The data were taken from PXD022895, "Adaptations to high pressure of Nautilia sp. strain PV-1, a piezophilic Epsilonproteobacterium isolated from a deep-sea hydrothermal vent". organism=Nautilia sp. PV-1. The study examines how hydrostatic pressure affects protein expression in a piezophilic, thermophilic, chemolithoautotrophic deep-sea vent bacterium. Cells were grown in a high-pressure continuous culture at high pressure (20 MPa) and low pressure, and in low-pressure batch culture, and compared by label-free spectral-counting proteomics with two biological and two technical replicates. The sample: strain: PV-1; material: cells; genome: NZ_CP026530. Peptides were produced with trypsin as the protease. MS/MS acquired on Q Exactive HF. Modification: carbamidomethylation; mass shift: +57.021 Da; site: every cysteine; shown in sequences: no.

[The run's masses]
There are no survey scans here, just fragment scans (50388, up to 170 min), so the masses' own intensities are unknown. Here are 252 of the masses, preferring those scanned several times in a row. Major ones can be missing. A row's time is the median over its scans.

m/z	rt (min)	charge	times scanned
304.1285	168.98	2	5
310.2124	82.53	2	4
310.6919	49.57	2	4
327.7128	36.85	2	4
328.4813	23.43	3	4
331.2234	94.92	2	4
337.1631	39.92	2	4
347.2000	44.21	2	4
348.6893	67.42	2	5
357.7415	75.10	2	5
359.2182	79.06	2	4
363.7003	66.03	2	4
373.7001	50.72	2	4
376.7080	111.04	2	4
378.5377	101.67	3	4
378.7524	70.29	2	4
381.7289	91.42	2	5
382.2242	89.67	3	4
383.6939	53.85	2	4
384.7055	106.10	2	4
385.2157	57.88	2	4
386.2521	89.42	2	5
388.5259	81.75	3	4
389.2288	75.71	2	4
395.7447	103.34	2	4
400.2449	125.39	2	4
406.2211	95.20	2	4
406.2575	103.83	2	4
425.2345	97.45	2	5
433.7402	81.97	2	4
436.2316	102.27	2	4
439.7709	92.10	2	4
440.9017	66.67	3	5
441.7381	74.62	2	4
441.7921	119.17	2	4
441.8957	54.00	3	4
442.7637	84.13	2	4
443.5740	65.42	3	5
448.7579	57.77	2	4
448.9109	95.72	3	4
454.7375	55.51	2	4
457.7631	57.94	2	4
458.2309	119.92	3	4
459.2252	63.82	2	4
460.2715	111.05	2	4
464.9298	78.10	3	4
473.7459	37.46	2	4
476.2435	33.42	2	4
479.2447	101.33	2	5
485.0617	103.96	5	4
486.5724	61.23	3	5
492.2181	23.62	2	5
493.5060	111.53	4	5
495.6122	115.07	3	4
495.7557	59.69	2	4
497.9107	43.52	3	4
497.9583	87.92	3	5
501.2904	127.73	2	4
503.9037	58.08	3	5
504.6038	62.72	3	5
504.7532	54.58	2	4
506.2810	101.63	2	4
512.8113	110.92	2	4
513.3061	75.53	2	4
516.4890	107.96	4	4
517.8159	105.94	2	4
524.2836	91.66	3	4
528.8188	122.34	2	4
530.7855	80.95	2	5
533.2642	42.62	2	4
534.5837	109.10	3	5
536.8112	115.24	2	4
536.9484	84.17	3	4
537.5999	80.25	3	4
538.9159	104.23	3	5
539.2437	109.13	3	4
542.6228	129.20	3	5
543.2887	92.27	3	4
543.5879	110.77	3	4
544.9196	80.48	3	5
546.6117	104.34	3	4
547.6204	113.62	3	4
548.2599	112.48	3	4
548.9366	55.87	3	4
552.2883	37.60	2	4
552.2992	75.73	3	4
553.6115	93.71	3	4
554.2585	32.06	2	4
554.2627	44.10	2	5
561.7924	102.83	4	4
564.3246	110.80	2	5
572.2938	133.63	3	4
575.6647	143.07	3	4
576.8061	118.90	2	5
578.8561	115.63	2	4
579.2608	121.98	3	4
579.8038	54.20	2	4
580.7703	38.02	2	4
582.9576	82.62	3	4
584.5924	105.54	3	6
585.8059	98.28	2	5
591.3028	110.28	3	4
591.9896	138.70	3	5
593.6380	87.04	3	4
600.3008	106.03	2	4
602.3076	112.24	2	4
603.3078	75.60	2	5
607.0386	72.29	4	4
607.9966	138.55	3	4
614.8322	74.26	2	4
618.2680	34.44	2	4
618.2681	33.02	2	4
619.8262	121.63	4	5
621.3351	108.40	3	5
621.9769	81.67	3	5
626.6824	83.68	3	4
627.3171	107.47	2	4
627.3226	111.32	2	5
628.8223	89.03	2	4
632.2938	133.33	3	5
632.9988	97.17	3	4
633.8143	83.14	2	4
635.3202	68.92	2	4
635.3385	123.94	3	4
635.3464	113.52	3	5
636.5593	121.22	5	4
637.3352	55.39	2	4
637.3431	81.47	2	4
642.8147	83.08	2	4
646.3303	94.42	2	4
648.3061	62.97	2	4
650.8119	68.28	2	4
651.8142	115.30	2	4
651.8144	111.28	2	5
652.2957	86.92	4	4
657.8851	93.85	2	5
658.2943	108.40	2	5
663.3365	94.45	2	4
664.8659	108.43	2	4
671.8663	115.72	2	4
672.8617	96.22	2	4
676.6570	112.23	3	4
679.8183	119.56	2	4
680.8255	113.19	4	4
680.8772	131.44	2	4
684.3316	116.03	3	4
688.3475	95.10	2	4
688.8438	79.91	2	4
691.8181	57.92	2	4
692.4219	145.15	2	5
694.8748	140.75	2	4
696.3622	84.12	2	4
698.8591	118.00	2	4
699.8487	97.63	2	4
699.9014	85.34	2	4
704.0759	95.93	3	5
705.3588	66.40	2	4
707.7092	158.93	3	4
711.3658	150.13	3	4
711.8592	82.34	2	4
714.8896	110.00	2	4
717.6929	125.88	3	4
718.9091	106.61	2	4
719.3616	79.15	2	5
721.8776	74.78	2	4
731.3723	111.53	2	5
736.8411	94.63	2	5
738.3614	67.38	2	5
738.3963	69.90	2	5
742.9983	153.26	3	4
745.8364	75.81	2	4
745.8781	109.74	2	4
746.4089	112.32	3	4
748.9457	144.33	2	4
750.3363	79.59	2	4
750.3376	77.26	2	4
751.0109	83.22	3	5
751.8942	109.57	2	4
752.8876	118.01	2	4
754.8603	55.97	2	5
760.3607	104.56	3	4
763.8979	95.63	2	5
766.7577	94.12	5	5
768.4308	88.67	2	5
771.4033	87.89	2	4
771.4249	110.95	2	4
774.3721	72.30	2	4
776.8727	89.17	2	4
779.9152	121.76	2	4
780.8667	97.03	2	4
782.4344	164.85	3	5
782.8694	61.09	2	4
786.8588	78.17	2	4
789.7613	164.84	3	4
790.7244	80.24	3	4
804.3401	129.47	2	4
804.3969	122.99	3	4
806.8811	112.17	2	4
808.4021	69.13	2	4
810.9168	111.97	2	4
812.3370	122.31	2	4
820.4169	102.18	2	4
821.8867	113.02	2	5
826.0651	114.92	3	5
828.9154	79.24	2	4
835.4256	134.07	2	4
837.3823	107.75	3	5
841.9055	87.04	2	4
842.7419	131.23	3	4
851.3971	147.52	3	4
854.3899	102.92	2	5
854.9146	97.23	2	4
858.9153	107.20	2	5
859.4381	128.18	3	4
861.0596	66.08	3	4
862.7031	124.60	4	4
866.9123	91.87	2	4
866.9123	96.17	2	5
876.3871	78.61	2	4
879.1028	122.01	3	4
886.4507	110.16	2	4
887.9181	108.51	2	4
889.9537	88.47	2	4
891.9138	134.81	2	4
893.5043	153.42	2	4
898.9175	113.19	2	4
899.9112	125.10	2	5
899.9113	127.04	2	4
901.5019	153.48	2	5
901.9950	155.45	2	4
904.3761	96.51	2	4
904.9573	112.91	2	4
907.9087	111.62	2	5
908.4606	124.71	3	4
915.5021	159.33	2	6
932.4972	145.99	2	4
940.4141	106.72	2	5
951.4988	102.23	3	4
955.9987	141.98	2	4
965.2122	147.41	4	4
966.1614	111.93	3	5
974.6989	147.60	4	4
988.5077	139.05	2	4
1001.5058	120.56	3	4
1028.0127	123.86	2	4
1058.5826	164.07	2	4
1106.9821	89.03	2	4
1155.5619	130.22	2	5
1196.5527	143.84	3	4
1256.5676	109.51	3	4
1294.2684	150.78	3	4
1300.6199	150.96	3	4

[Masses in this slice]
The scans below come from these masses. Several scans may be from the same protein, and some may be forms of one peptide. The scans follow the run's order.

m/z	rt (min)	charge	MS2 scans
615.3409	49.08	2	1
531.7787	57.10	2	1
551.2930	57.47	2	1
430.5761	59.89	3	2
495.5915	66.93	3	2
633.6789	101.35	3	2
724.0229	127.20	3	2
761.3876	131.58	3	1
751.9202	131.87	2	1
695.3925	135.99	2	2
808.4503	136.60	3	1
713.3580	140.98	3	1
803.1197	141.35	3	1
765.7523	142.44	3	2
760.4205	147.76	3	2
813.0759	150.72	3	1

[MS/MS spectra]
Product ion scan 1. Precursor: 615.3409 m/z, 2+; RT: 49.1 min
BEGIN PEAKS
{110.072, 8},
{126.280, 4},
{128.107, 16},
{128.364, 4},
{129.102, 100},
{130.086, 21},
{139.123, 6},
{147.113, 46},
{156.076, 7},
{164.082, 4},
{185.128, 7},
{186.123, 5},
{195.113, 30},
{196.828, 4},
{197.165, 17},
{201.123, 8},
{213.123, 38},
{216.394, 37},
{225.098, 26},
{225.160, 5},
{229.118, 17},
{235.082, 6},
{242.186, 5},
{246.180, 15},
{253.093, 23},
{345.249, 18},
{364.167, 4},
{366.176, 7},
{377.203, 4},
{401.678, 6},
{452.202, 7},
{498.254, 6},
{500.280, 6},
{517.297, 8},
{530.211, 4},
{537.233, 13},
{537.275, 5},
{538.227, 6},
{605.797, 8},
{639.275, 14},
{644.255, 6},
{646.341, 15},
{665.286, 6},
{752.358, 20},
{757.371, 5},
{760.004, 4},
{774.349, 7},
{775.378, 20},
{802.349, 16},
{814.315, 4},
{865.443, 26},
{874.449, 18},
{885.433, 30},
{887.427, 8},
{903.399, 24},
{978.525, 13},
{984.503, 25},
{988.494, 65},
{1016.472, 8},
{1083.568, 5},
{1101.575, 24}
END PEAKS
Potential peptides:
1. KINVEEGDVVK	0.99
Matched peaks: [(129.102, "y1-H2O"), (130.086, "y1-NH3"), (147.113, "y1"), (225.160, "b2-NH3"), (242.186, "b2"), (246.180, "y2"), (345.249, "y3"), (517.297, "y5"), (646.341, "y6"), (757.371, "y7-H2O"), (775.378, "y7"), (874.449, "y8"), (885.433, "b8"), (984.503, "b9"), (988.494, "y9"), (1083.568, "b10"), (1101.575, "y10")]
Probably mixed in: DHIIITSSCGK, 2+, precursor 615.81. Ions: b2 253.093, y3 364.167, b3 366.176, y5 538.227, y6 639.275, y7 752.358, y8 865.443, y9 978.525

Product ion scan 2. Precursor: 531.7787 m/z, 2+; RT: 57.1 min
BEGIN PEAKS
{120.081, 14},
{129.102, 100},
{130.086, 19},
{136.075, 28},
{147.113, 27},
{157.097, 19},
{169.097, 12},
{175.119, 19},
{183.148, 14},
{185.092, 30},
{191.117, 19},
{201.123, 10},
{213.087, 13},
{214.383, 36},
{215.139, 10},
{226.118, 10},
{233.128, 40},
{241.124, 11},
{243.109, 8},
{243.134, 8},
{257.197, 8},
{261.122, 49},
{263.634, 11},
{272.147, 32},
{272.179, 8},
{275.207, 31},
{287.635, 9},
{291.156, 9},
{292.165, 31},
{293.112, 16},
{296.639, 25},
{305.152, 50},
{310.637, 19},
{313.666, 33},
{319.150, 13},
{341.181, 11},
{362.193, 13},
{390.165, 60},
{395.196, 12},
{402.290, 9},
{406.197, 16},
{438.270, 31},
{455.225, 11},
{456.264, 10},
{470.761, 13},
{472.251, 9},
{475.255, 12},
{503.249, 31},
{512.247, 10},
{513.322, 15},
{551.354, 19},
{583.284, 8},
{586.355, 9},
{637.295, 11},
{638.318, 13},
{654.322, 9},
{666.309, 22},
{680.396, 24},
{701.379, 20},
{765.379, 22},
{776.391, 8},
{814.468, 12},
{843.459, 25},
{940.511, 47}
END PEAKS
Potential peptides:
1. SPIDGVVTM[Oxidation]K	0.65
Matched peaks: [(129.102, "y1-H2O"), (130.086, "y1-NH3"), (147.113, "y1"), (157.097, "a2"), (185.092, "b2"), (395.196, "y3"), (586.355, "y6-CH4SO"), (701.379, "y7-CH4SO"), (765.379, "y7"), (814.468, "y8-CH4SO")]

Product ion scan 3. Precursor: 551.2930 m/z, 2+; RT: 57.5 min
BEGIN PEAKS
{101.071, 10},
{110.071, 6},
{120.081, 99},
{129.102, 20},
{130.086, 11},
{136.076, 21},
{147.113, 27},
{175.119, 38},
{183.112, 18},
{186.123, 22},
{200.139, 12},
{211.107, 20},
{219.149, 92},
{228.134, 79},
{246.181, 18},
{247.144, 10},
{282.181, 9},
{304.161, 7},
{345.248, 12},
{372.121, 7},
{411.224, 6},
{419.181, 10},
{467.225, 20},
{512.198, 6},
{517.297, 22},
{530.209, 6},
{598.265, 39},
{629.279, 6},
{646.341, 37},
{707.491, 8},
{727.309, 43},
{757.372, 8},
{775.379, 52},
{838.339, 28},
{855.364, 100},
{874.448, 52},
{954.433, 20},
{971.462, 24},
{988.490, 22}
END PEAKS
Relative to scan 1, this peptide measures about 128.10 Da lighter. Recurring here: that scan's y1, y2, y3, y5, y6, y7, y8 and y9.
Potential peptides:
1. INVEEGDVVK	0.99
Matched peaks: [(129.102, "y1-H2O"), (130.086, "y1-NH3"), (147.113, "y1"), (200.139, "a2"), (211.107, "b2-NH3"), (228.134, "b2"), (246.181, "y2"), (345.248, "y3"), (517.297, "y5"), (646.341, "y6"), (757.372, "y7-H2O"), (775.379, "y7"), (874.448, "y8"), (971.462, "y9-NH3"), (988.490, "y9")]

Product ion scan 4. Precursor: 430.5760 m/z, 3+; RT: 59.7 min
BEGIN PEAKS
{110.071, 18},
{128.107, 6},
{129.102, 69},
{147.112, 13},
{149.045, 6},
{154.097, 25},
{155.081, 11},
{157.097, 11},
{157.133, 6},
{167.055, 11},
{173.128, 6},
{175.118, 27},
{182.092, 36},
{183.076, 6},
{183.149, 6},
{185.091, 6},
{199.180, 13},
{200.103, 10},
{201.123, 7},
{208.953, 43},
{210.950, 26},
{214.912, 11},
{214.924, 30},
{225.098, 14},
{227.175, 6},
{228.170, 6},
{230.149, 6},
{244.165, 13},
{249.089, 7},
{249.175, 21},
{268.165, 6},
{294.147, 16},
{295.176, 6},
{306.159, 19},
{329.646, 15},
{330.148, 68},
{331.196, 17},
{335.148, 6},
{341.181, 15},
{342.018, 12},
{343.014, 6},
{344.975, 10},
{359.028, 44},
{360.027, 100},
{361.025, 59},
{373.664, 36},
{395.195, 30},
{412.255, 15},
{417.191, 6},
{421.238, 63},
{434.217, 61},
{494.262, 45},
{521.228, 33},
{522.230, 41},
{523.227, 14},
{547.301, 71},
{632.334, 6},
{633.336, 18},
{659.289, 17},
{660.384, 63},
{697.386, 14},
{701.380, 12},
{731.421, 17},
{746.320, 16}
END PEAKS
Potential peptides:
1. VKSPIDGVVTM[Oxidation]K	0.90
Matched peaks: [(129.102, "y1-H2O"), (147.112, "y1"), (228.170, "b2"), (230.149, "y2-CH4SO"), (294.147, "y2"), (331.196, "y3-CH4SO"), (395.195, "y3"), (412.255, "b4"), (494.262, "y4"), (697.386, "b7"), (701.380, "y7-CH4SO")]

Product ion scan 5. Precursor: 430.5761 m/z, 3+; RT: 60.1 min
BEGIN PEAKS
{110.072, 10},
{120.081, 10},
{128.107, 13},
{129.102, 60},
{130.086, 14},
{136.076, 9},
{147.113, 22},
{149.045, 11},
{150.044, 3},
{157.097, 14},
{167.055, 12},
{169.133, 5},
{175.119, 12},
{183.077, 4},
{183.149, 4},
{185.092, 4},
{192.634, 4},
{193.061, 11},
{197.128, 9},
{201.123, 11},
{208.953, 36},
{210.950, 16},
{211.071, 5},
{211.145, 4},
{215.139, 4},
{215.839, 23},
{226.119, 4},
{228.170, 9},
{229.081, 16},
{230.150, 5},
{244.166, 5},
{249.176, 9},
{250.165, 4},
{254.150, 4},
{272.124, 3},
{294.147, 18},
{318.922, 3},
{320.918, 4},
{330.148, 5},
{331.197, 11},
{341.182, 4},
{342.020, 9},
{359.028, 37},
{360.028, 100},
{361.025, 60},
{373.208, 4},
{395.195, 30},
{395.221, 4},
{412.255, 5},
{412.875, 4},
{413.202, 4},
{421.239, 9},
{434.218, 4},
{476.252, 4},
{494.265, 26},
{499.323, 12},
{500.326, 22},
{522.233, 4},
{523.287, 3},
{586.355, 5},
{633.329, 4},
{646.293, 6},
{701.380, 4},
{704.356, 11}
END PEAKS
Same precursor as scan 4 and at about the same time. Recurring here: scan 4's b2, b4, y1, y2, y3 and y4.
Potential peptides:
1. VKSPIDGVVTM[Oxidation]K	0.99
Matched peaks: [(129.102, "y1-H2O"), (130.086, "y1-NH3"), (147.113, "y1"), (211.145, "b2-NH3"), (228.170, "b2"), (230.150, "y2-CH4SO"), (294.147, "y2"), (331.197, "y3-CH4SO"), (395.195, "y3"), (412.255, "b4"), (476.252, "y4-H2O"), (494.265, "y4"), (586.355, "y6-CH4SO"), (633.329, "y6-NH3"), (701.380, "y7-CH4SO")]

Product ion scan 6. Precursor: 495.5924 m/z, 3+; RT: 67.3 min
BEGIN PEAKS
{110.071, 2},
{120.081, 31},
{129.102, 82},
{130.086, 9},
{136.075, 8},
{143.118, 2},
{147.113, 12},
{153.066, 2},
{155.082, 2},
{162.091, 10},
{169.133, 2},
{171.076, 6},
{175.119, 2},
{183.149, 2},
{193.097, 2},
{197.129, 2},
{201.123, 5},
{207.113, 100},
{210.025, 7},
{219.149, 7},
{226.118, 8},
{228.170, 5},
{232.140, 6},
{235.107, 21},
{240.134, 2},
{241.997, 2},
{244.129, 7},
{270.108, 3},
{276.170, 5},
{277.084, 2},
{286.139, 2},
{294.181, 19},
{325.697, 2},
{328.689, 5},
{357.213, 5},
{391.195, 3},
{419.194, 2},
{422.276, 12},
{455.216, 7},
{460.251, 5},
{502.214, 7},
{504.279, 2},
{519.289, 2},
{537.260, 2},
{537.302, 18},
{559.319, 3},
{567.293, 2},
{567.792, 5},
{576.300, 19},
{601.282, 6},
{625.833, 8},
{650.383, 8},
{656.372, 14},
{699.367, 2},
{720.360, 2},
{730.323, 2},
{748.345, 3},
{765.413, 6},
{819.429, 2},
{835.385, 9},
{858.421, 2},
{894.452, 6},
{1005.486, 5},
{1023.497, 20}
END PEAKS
Potential peptides:
1. SFVKEEDIDKFK	0.99
Matched peaks: [(120.081, "immonium F"), (129.102, "y1-H2O"), (130.086, "y1-NH3"), (147.113, "y1"), (207.113, "a2"), (228.170, "int. VK"), (235.107, "b2"), (244.129, "int. DK"), (276.170, "y2-H2O"), (294.181, "y2"), (325.697, "y5^2"), (357.213, "int. VKE"), (391.195, "int. DKF"), (422.276, "y3"), (502.214, "int. KEED"), (504.279, "int. FVKE"), (519.289, "y4-H2O"), (537.302, "y4"), (567.293, "y9-H2O^2"), (567.792, "y9-NH3^2"), (576.300, "y9^2"), (625.833, "y10^2"), (650.383, "y5"), (699.367, "y11^2"), (720.360, "b6"), (765.413, "y6"), (835.385, "b7"), (894.452, "y7"), (1005.486, "y8-H2O"), (1023.497, "y8")]

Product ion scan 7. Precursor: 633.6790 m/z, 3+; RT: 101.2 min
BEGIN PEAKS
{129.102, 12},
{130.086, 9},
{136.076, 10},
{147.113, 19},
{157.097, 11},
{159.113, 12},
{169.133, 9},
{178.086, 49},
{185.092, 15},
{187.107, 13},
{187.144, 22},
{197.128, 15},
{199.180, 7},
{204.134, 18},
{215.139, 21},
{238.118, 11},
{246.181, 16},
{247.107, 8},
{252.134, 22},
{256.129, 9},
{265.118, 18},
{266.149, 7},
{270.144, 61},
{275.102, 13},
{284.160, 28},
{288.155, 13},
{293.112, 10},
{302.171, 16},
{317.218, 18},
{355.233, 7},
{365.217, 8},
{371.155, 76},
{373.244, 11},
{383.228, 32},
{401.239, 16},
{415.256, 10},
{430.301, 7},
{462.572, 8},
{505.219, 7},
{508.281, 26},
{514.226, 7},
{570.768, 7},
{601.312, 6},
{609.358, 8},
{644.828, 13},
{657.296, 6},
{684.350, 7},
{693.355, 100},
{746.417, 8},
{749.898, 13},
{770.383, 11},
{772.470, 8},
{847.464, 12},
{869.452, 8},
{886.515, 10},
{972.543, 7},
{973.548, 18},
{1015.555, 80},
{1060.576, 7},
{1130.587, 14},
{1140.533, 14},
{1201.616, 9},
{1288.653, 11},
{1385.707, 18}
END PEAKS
Potential peptides:
1. VSTIIPSADPATHSYIVK	0.99
Matched peaks: [(129.102, "y1-H2O"), (130.086, "y1-NH3"), (136.076, "immonium Y"), (147.113, "y1"), (157.097, "int. PS-CO"), (159.113, "a2"), (185.092, "int. PS"), (187.107, "b2"), (187.144, "int. TI-CO"), (197.128, "int. TI-H2O"), (215.139, "int. TI"), (238.118, "int. PSA-H2O"), (246.181, "y2"), (256.129, "int. PSA"), (270.144, "b3-H2O"), (284.160, "int. STI-H2O"), (288.155, "b3"), (302.171, "int. STI"), (371.155, "int. PSAD"), (373.244, "a4"), (383.228, "b4-H2O"), (401.239, "b4"), (415.256, "int. STII"), (508.281, "y9^2"), (601.312, "y11^2"), (609.358, "y5"), (644.828, "y12^2"), (657.296, "int. PATHSY"), (684.350, "y13-H2O^2"), (693.355, "y13^2"), (746.417, "y6"), (749.898, "y14^2"), (847.464, "y7"), (1015.555, "y9"), (1130.587, "y10"), (1201.616, "y11"), (1288.653, "y12"), (1385.707, "y13")]

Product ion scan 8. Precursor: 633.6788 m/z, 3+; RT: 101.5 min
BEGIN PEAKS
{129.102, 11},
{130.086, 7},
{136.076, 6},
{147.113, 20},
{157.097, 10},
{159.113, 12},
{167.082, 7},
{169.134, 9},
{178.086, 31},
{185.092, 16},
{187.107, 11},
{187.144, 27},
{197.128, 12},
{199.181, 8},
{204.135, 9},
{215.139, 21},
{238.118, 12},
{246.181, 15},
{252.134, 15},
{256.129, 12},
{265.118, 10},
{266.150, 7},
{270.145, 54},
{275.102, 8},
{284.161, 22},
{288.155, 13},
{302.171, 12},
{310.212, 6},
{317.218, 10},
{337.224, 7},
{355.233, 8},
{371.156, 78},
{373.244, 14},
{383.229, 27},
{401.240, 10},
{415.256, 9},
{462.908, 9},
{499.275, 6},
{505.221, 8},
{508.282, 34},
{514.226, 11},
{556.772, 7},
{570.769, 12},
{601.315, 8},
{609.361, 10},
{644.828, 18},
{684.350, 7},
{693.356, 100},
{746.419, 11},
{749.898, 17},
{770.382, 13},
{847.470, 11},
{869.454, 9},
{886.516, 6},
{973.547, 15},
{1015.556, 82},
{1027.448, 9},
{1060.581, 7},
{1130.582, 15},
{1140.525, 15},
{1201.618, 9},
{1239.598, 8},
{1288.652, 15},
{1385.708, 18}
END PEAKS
The same precursor as scan 7 and at about the same time. Shared peaks include that scan's y10, y11, y11^2, y12, y12^2, y13, y13^2 and y14^2.
Potential peptides:
1. VSTIIPSADPATHSYIVK	0.99
Matched peaks: [(129.102, "y1-H2O"), (130.086, "y1-NH3"), (136.076, "immonium Y"), (147.113, "y1"), (157.097, "int. PS-CO"), (159.113, "a2"), (167.082, "int. PS-H2O"), (185.092, "int. PS"), (187.107, "b2"), (187.144, "int. TI-CO"), (197.128, "int. TI-H2O"), (215.139, "int. TI"), (238.118, "int. PSA-H2O"), (246.181, "y2"), (256.129, "int. PSA"), (270.145, "b3-H2O"), (284.161, "int. STI-H2O"), (288.155, "b3"), (302.171, "int. STI"), (371.156, "int. PSAD"), (373.244, "a4"), (383.229, "b4-H2O"), (401.240, "b4"), (415.256, "int. STII"), (499.275, "y9-H2O^2"), (508.282, "y9^2"), (601.315, "y11^2"), (609.361, "y5"), (644.828, "y12^2"), (684.350, "y13-H2O^2"), (693.356, "y13^2"), (746.419, "y6"), (749.898, "y14^2"), (847.470, "y7"), (1015.556, "y9"), (1130.582, "y10"), (1201.618, "y11"), (1288.652, "y12"), (1385.708, "y13")]

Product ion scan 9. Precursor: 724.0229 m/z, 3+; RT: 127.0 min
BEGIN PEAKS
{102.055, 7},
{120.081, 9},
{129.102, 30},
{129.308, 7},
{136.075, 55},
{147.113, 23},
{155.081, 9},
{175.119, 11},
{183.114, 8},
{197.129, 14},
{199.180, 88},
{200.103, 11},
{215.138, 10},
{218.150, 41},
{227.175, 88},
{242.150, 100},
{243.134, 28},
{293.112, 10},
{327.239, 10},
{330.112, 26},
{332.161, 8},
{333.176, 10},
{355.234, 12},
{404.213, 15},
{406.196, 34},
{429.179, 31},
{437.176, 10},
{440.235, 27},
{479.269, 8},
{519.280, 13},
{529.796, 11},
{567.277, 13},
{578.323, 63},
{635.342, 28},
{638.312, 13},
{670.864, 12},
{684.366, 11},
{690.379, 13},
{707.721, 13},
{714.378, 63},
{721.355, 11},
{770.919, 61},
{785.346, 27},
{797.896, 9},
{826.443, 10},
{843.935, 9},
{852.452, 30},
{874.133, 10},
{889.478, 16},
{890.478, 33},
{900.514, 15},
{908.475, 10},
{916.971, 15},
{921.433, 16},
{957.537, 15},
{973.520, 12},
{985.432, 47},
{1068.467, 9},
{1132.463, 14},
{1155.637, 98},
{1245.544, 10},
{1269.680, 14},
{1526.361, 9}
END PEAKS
Potential peptides:
1. GALLQAQSGVLM[Oxidation]AEM[Oxidation]AYADAK	0.99
Matched peaks: [(102.055, "immonium E"), (129.102, "y1-H2O"), (136.075, "immonium Y"), (147.113, "y1"), (218.150, "y2"), (242.150, "b3"), (327.239, "a4"), (332.161, "int. LM[Oxidation]A"), (333.176, "y3"), (355.234, "b4"), (404.213, "y4"), (567.277, "y5"), (638.312, "y6"), (721.355, "y7-CH4SO"), (785.346, "y7"), (826.443, "b9"), (908.475, "b10-NH3"), (921.433, "y9-CH4SO"), (985.432, "y9"), (1068.467, "y10-CH4SO"), (1132.463, "y10"), (1245.544, "y11")]
Probably mixed in: ILLEYISANPTGPLHIGHAR, 3+, precursor 724.74. Ions: y1 175.119, b2 227.175, y4 440.235, y6 690.379, y8 900.514, y9 957.537, y11 1155.637, y12 1269.680

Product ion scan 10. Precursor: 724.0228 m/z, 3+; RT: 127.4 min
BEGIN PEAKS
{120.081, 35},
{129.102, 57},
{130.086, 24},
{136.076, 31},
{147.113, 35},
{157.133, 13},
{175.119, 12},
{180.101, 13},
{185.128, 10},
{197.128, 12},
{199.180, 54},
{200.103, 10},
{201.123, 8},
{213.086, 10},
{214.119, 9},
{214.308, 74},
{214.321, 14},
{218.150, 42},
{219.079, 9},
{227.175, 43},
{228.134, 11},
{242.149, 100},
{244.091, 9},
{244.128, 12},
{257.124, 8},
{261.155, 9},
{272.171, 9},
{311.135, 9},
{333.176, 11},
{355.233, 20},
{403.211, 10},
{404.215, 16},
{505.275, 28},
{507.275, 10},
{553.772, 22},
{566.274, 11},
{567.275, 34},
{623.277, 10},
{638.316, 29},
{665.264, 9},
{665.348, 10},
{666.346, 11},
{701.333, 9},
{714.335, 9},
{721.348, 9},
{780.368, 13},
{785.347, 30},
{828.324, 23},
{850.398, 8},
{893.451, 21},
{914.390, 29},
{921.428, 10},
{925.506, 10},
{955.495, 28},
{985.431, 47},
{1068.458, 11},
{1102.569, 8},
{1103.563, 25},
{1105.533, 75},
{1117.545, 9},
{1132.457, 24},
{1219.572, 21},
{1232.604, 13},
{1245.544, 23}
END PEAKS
Same precursor as scan 9 and at about the same time. Shared peaks include that scan's y3, y4, y5, y6, y7, y9, y10 and y11.
Potential peptides:
1. GALLQAQSGVLM[Oxidation]AEM[Oxidation]AYADAK	0.99
Matched peaks: [(129.102, "y1-H2O"), (130.086, "y1-NH3"), (136.076, "immonium Y"), (147.113, "y1"), (201.123, "y2-NH3"), (218.150, "y2"), (242.149, "b3"), (244.128, "int. SGV"), (333.176, "y3"), (355.233, "b4"), (404.215, "y4"), (567.275, "y5"), (623.277, "y11^2"), (638.316, "y6"), (721.348, "y7-CH4SO"), (785.347, "y7"), (850.398, "y8-CH4SO"), (914.390, "y8"), (921.428, "y9-CH4SO"), (925.506, "b10"), (985.431, "y9"), (1068.458, "y10-CH4SO"), (1132.457, "y10"), (1245.544, "y11")]

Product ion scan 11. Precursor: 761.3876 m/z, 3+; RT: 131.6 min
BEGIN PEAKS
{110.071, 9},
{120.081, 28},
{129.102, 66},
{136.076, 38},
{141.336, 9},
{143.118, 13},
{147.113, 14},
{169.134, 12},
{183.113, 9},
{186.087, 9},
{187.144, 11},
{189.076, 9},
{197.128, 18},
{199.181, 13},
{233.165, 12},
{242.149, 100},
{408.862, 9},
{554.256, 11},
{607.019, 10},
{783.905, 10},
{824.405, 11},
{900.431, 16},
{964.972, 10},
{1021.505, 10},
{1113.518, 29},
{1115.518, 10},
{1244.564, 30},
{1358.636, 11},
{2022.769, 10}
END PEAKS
Relative to scan 9, the neutral mass is about 112.09 Da heavier. The peaks in common include that scan's b3 and y1. Shifted by that mass: that scan's y10 to 1244.564 (y11 here).
Potential peptides:
1. GALLQAQSGVLMAEM[Oxidation]AYADAKK	0.60
Matched peaks: [(129.102, "y1-H2O"), (136.076, "immonium Y"), (147.113, "y1"), (242.149, "b3"), (900.431, "y17^2"), (1113.518, "y10"), (1244.564, "y11")]

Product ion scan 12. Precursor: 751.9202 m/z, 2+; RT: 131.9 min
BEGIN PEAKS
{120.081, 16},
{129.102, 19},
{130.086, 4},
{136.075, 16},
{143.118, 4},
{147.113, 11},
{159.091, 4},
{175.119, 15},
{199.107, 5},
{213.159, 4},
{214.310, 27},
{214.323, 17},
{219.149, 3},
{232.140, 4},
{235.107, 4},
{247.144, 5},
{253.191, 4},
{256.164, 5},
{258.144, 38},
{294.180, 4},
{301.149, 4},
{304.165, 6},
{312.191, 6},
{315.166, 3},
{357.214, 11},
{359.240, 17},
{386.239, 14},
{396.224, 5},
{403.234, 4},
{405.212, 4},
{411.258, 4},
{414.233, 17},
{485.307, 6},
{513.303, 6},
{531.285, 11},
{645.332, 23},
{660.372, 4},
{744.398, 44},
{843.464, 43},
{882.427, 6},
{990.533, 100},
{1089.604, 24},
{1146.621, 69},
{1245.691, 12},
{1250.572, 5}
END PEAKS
Potential peptides:
1. SGIVGVFVVD[Methyl]GNVAR	0.85
Matched peaks: [(120.081, "immonium F"), (175.119, "y1"), (213.159, "int. IV"), (219.149, "int. VF-CO"), (247.144, "int. VF"), (256.164, "int. VGV"), (258.144, "b3"), (304.165, "int. GVF"), (357.214, "b4"), (386.239, "a5"), (396.224, "b5-H2O"), (403.234, "int. VGVF"), (414.233, "b5"), (485.307, "a6"), (513.303, "b6"), (645.332, "y6"), (660.372, "b7"), (744.398, "y7"), (843.464, "y8"), (990.533, "y9"), (1089.604, "y10"), (1146.621, "y11"), (1245.691, "y12")]

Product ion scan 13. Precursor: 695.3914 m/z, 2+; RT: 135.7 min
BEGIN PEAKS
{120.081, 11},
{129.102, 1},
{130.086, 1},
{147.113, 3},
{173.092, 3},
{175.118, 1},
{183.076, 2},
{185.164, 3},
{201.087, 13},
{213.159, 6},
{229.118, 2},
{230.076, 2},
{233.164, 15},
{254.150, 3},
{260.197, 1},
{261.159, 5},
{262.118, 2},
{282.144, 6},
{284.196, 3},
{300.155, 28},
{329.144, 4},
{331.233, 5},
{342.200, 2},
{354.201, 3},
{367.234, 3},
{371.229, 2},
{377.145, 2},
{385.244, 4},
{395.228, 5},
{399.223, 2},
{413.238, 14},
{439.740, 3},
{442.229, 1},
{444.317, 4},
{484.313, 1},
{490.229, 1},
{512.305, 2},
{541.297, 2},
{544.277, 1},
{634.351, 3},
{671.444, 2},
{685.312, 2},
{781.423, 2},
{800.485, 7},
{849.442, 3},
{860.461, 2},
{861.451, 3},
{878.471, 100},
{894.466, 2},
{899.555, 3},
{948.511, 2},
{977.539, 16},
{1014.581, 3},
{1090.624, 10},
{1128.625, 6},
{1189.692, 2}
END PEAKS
Potential peptides:
1. EAVLVPFSALTSR	0.99
Matched peaks: [(120.081, "immonium F"), (173.092, "a2"), (175.118, "y1"), (183.076, "b2-H2O"), (185.164, "int. VL-CO"), (201.087, "b2"), (213.159, "int. VL"), (282.144, "b3-H2O"), (284.196, "int. AVL"), (300.155, "b3"), (385.244, "a4"), (395.228, "b4-H2O"), (413.238, "b4"), (439.740, "y8^2"), (484.313, "a5"), (512.305, "b5"), (634.351, "y6"), (781.423, "y7"), (860.461, "y8-H2O"), (861.451, "y8-NH3"), (878.471, "y8"), (977.539, "y9"), (1090.624, "y10"), (1128.625, "b11"), (1189.692, "y11")]

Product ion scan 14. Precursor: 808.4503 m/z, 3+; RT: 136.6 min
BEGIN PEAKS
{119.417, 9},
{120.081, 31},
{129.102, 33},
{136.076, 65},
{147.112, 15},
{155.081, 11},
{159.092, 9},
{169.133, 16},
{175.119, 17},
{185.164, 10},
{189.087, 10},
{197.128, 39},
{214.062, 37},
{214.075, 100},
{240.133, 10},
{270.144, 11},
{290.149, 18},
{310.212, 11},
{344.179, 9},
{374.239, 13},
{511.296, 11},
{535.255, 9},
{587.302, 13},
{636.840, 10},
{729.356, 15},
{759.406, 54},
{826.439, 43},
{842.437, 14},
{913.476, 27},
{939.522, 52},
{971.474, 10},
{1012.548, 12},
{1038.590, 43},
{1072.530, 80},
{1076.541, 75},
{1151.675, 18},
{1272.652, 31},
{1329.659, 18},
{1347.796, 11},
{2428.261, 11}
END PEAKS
Potential peptides:
1. KVAEM[Oxidation]ALPGYPVLVLSDIHNLK	0.99
Matched peaks: [(129.102, "y1-H2O"), (136.076, "immonium Y"), (147.112, "y1"), (155.081, "int. PG"), (169.133, "int. PV-CO"), (197.128, "int. PV"), (310.212, "int. PVL"), (374.239, "y3"), (511.296, "y4"), (587.302, "b11^2"), (636.840, "b12^2"), (759.406, "b7"), (826.439, "y7"), (913.476, "b9"), (939.522, "y8"), (1012.548, "b10-CH4SO"), (1038.590, "y9"), (1076.541, "b10"), (1151.675, "y10"), (1272.652, "b12"), (1347.796, "y12")]
Probably mixed in: STVGTVTEIYDYLR, 2+, precursor 808.91. Ions: y1 175.119, b2 189.087, y5 729.356, y6 842.437, y7 971.474, y8 1072.530, y11 1329.659

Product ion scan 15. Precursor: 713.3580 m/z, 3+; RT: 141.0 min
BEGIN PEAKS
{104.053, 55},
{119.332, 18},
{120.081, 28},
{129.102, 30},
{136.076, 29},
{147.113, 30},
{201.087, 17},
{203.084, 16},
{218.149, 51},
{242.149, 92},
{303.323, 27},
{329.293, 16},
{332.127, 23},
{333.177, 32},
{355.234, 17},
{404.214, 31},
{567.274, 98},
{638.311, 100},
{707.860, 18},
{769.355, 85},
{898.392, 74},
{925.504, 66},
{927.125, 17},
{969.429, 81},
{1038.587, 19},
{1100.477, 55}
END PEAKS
Compared with scan 10, this peptide measures about 31.99 Da lighter. Shared peaks include that scan's b4, b10, y1, y2, y3, y4, y5 and y6. Moved by the same mass: that scan's y10 to 1100.477.
Potential peptides:
1. GALLQAQSGVLMAEMAYADAK	0.99
Matched peaks: [(104.053, "immonium M"), (129.102, "y1-H2O"), (136.076, "immonium Y"), (147.113, "y1"), (201.087, "int. AE"), (203.084, "int. MA"), (218.149, "y2"), (242.149, "b3"), (332.127, "int. MAE"), (333.177, "y3"), (355.234, "b4"), (404.214, "y4"), (567.274, "y5"), (638.311, "y6"), (769.355, "y7"), (898.392, "y8"), (925.504, "b10"), (969.429, "y9"), (1038.587, "b11"), (1100.477, "y10")]

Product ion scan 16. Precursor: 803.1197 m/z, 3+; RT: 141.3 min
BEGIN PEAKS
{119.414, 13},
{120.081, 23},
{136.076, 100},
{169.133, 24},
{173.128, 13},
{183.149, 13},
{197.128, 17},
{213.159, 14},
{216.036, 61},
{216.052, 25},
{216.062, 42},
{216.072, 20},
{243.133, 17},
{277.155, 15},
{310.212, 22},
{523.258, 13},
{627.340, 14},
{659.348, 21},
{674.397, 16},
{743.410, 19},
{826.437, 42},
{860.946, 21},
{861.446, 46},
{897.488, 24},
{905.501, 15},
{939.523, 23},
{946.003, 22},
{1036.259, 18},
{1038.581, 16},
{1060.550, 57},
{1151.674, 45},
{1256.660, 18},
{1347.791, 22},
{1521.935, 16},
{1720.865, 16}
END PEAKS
Against scan 14, the neutral mass is about 15.99 Da lighter. Recurring here: that scan's y7, y8, y9, y10 and y12. Shifted by that mass: scan 14's b7 to 743.410, b9 to 897.488, b10 to 1060.550, b12 to 1256.660.
Potential peptides:
1. KVAEMALPGYPVLVLSDIHNLK	0.90
Matched peaks: [(136.076, "immonium Y"), (169.133, "int. PV-CO"), (197.128, "int. PV"), (213.159, "int. VL"), (310.212, "int. PVL"), (674.397, "y12^2"), (743.410, "b7"), (826.437, "y7"), (897.488, "b9"), (939.523, "y8"), (1038.581, "y9"), (1060.550, "b10"), (1151.674, "y10"), (1256.660, "b12"), (1347.791, "y12")]

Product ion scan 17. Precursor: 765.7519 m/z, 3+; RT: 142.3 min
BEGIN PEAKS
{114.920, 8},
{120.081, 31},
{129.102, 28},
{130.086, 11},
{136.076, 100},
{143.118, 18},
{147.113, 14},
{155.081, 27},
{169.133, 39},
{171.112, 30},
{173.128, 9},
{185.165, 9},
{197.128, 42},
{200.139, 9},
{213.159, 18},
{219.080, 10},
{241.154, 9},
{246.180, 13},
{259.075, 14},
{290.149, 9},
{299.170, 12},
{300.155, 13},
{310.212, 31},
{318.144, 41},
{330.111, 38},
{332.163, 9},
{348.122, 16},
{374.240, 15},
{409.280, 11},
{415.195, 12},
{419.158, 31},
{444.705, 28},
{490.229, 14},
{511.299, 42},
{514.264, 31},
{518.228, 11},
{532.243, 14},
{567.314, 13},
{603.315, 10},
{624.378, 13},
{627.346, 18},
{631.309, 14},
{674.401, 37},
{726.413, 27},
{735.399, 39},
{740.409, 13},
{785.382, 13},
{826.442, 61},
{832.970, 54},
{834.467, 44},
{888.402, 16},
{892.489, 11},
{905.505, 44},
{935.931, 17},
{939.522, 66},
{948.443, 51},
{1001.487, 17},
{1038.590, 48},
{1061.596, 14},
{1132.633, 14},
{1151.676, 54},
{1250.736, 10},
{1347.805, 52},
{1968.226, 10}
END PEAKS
Relative to scan 14, the neutral mass is about 128.10 Da lighter. The peaks in common include that scan's y1, y3, y4, y7, y8, y9, y10 and y12. Shifted by that mass: that scan's b7 to 631.309 (b6 here), b9 to 785.382 (b8 here), b10 to 948.443 (b9 here).
Potential peptides:
1. VAEM[Oxidation]ALPGYPVLVLSDIHNLK	0.99
Matched peaks: [(129.102, "y1-H2O"), (130.086, "y1-NH3"), (136.076, "immonium Y"), (143.118, "a2"), (147.113, "y1"), (155.081, "int. PG"), (169.133, "int. PV-CO"), (171.112, "b2"), (185.165, "int. VL-CO"), (197.128, "int. PV"), (213.159, "int. VL"), (219.080, "int. M[Oxidation]A"), (300.155, "b3"), (310.212, "int. PVL"), (318.144, "int. PGY"), (330.111, "int. AEM[Oxidation]-H2O"), (332.163, "int. M[Oxidation]AL"), (348.122, "int. AEM[Oxidation]"), (374.240, "y3"), (409.280, "int. PVLV"), (415.195, "int. PGYP"), (419.158, "int. AEM[Oxidation]A"), (490.229, "a5"), (511.299, "y4"), (514.264, "int. PGYPV"), (518.228, "b5"), (567.314, "b6-CH4SO"), (603.315, "a6"), (624.378, "y5"), (627.346, "int. PGYPVL"), (631.309, "b6"), (674.401, "y12^2"), (785.382, "b8"), (826.442, "y7"), (832.970, "y15^2"), (939.522, "y8"), (948.443, "b9"), (1038.590, "y9"), (1151.676, "y10"), (1250.736, "y11"), (1347.805, "y12")]

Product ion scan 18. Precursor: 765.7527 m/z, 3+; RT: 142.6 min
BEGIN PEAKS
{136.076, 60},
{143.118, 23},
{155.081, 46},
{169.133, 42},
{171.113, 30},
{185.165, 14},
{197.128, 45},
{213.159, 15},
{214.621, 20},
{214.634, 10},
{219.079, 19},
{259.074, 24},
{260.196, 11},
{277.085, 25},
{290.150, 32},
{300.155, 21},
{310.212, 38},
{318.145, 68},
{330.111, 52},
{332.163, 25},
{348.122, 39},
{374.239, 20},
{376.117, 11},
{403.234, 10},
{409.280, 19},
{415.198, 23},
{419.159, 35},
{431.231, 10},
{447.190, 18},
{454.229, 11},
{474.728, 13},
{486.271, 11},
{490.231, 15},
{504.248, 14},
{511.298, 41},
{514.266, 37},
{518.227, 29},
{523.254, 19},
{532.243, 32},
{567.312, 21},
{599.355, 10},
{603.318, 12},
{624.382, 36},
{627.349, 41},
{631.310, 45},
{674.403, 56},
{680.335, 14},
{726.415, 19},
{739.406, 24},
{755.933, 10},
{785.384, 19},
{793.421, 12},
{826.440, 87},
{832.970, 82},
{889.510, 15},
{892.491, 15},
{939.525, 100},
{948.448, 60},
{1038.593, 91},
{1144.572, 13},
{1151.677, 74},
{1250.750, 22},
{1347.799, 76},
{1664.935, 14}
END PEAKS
The same precursor as scan 17 and at about the same time. The peaks in common include that scan's y7, y8, y9, y10, y11, y12, y12^2 and y15^2.
Potential peptides:
1. VAEM[Oxidation]ALPGYPVLVLSDIHNLK	0.99
Matched peaks: [(136.076, "immonium Y"), (143.118, "a2"), (155.081, "int. PG"), (169.133, "int. PV-CO"), (171.113, "b2"), (185.165, "int. VL-CO"), (197.128, "int. PV"), (213.159, "int. VL"), (219.079, "int. M[Oxidation]A"), (259.074, "int. EM[Oxidation]-H2O"), (260.196, "y2"), (277.085, "int. EM[Oxidation]"), (300.155, "b3"), (310.212, "int. PVL"), (318.145, "int. PGY"), (330.111, "int. AEM[Oxidation]-H2O"), (332.163, "int. M[Oxidation]AL"), (348.122, "int. AEM[Oxidation]"), (374.239, "y3"), (409.280, "int. PVLV"), (415.198, "int. PGYP"), (419.159, "int. AEM[Oxidation]A"), (431.231, "int. LPGY"), (447.190, "b4"), (454.229, "b5-CH4SO"), (490.231, "a5"), (511.298, "y4"), (514.266, "int. PGYPV"), (518.227, "b5"), (567.312, "b6-CH4SO"), (603.318, "a6"), (624.382, "y5"), (627.349, "int. PGYPVL"), (631.310, "b6"), (674.403, "y12^2"), (739.406, "y6"), (755.933, "y13^2"), (785.384, "b8"), (826.440, "y7"), (832.970, "y15^2"), (889.510, "y16^2"), (939.525, "y8"), (948.448, "b9"), (1038.593, "y9"), (1144.572, "b11"), (1151.677, "y10"), (1250.750, "y11"), (1347.799, "y12"), (1664.935, "y15")]

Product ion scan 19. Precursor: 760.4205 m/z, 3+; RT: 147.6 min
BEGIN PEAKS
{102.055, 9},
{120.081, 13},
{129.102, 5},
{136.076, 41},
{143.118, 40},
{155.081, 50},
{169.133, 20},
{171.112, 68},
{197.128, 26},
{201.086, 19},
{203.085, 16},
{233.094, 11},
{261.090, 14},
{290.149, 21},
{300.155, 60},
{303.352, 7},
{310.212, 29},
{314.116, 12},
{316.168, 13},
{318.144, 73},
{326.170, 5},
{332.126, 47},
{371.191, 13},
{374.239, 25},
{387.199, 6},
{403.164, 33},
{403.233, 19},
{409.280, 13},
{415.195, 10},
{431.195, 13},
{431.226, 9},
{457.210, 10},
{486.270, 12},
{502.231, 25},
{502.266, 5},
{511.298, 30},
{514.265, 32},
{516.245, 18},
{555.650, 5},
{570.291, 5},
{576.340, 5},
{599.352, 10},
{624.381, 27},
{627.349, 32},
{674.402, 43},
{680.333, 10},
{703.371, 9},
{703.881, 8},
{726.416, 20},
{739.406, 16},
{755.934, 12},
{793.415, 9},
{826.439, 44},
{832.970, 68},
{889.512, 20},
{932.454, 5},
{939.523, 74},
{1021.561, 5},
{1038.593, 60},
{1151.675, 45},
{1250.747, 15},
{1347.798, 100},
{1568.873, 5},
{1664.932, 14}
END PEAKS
Relative to scan 17, the neutral mass is about 15.99 Da lighter. Recurring here: that scan's y7, y8, y9, y10, y11, y12, y12^2 and y15^2. Moved by the same mass: scan 17's b5 to 502.231, b9 to 932.454.
Potential peptides:
1. VAEMALPGYPVLVLSDIHNLK	0.99
Matched peaks: [(102.055, "immonium E"), (129.102, "y1-H2O"), (136.076, "immonium Y"), (143.118, "a2"), (155.081, "int. PG"), (169.133, "int. PV-CO"), (171.112, "b2"), (197.128, "int. PV"), (201.086, "int. AE"), (203.085, "int. MA"), (233.094, "int. EM-CO"), (261.090, "int. EM"), (300.155, "b3"), (310.212, "int. PVL"), (314.116, "int. AEM-H2O"), (316.168, "int. MAL"), (318.144, "int. PGY"), (332.126, "int. AEM"), (374.239, "y3"), (403.164, "int. AEMA"), (409.280, "int. PVLV"), (415.195, "int. PGYP"), (431.195, "b4"), (431.226, "int. LPGY"), (502.231, "b5"), (511.298, "y4"), (514.265, "int. PGYPV"), (576.340, "y10^2"), (624.381, "y5"), (627.349, "int. PGYPVL"), (674.402, "y12^2"), (739.406, "y6"), (755.934, "y13^2"), (826.439, "y7"), (832.970, "y15^2"), (889.512, "y16^2"), (932.454, "b9"), (939.523, "y8"), (1021.561, "y9-NH3"), (1038.593, "y9"), (1151.675, "y10"), (1250.747, "y11"), (1347.798, "y12"), (1664.932, "y15")]

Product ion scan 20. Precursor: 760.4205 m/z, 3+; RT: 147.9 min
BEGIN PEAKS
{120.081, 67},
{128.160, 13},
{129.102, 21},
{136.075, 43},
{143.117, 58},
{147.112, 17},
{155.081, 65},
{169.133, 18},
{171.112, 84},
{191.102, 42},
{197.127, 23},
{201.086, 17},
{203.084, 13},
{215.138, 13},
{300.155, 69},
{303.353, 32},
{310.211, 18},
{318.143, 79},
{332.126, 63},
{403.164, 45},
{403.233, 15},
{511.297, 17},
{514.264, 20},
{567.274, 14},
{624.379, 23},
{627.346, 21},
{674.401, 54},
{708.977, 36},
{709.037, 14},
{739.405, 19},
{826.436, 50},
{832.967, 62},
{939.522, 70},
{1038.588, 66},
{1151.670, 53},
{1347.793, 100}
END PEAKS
The same precursor as scan 19 and at about the same time. Shared peaks include that scan's y6, y7, y8, y9, y10, y12, y12^2 and y15^2.
Potential peptides:
1. VAEMALPGYPVLVLSDIHNLK	0.99
Matched peaks: [(129.102, "y1-H2O"), (136.075, "immonium Y"), (143.117, "a2"), (147.112, "y1"), (155.081, "int. PG"), (169.133, "int. PV-CO"), (171.112, "b2"), (197.127, "int. PV"), (201.086, "int. AE"), (203.084, "int. MA"), (300.155, "b3"), (310.211, "int. PVL"), (318.143, "int. PGY"), (332.126, "int. AEM"), (403.164, "int. AEMA"), (511.297, "y4"), (514.264, "int. PGYPV"), (624.379, "y5"), (627.346, "int. PGYPVL"), (674.401, "y12^2"), (739.405, "y6"), (826.436, "y7"), (832.967, "y15^2"), (939.522, "y8"), (1038.588, "y9"), (1151.670, "y10"), (1347.793, "y12")]

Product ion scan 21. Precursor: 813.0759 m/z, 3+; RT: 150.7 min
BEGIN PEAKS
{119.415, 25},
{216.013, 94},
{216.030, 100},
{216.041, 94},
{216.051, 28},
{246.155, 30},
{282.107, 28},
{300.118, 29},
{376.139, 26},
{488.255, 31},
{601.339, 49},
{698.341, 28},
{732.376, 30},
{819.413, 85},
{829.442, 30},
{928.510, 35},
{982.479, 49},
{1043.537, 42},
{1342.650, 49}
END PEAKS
Potential peptides:
1. KGQELFVVDPNDIYSMLNQAR	0.90
Matched peaks: [(246.155, "y2"), (488.255, "y4"), (601.339, "y5"), (732.376, "y6"), (819.413, "y7"), (982.479, "y8"), (1342.650, "b12")]

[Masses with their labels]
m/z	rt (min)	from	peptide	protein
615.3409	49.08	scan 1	KINVEEGDVVK	Secretion protein HlyD (B9L643)
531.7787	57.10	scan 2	SPIDGVVTM[Oxidation]K (uncertain)	Secretion protein HlyD (B9L643), if the peptide is right
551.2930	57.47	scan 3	INVEEGDVVK	Secretion protein HlyD (B9L643)
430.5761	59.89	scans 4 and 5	VKSPIDGVVTM[Oxidation]K	Secretion protein HlyD (B9L643)
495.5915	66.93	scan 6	SFVKEEDIDKFK	Secretion protein HlyD (B9L643)
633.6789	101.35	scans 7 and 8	VSTIIPSADPATHSYIVK	Secretion protein HlyD (B9L643)
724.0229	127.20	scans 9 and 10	GALLQAQSGVLM[Oxidation]AEM[Oxidation]AYADAK	Secretion protein HlyD (B9L643)
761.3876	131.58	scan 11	GALLQAQSGVLMAEM[Oxidation]AYADAKK (uncertain)	Secretion protein HlyD (B9L643), if the peptide is right
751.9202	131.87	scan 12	SGIVGVFVVD[Methyl]GNVAR	Secretion protein HlyD (B9L643)
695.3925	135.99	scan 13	EAVLVPFSALTSR	Secretion protein HlyD (B9L643)
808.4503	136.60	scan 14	KVAEM[Oxidation]ALPGYPVLVLSDIHNLK	Secretion protein HlyD (B9L643)
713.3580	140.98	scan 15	GALLQAQSGVLMAEMAYADAK	Secretion protein HlyD (B9L643)
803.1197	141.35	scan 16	KVAEMALPGYPVLVLSDIHNLK	Secretion protein HlyD (B9L643)
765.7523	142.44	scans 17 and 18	VAEM[Oxidation]ALPGYPVLVLSDIHNLK	Secretion protein HlyD (B9L643)
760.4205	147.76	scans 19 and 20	VAEMALPGYPVLVLSDIHNLK	Secretion protein HlyD (B9L643)
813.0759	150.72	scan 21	KGQELFVVDPNDIYSMLNQAR	Secretion protein HlyD (B9L643)

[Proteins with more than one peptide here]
- Scans 1, 3, 4, 5, 6, 7, 8, 9, 10, 12, 13, 14, 15, 16, 17, 18, 19, 20 and 21: 11 peptides of Secretion protein HlyD (NAMH_1439, B9L643, Nautilia profundicola). These scans cover residues 56-108, 168-179, 182-203, 206-217, 237-254 and 279-306 of its 345 residues. Scans 2 and 11 may belong here too.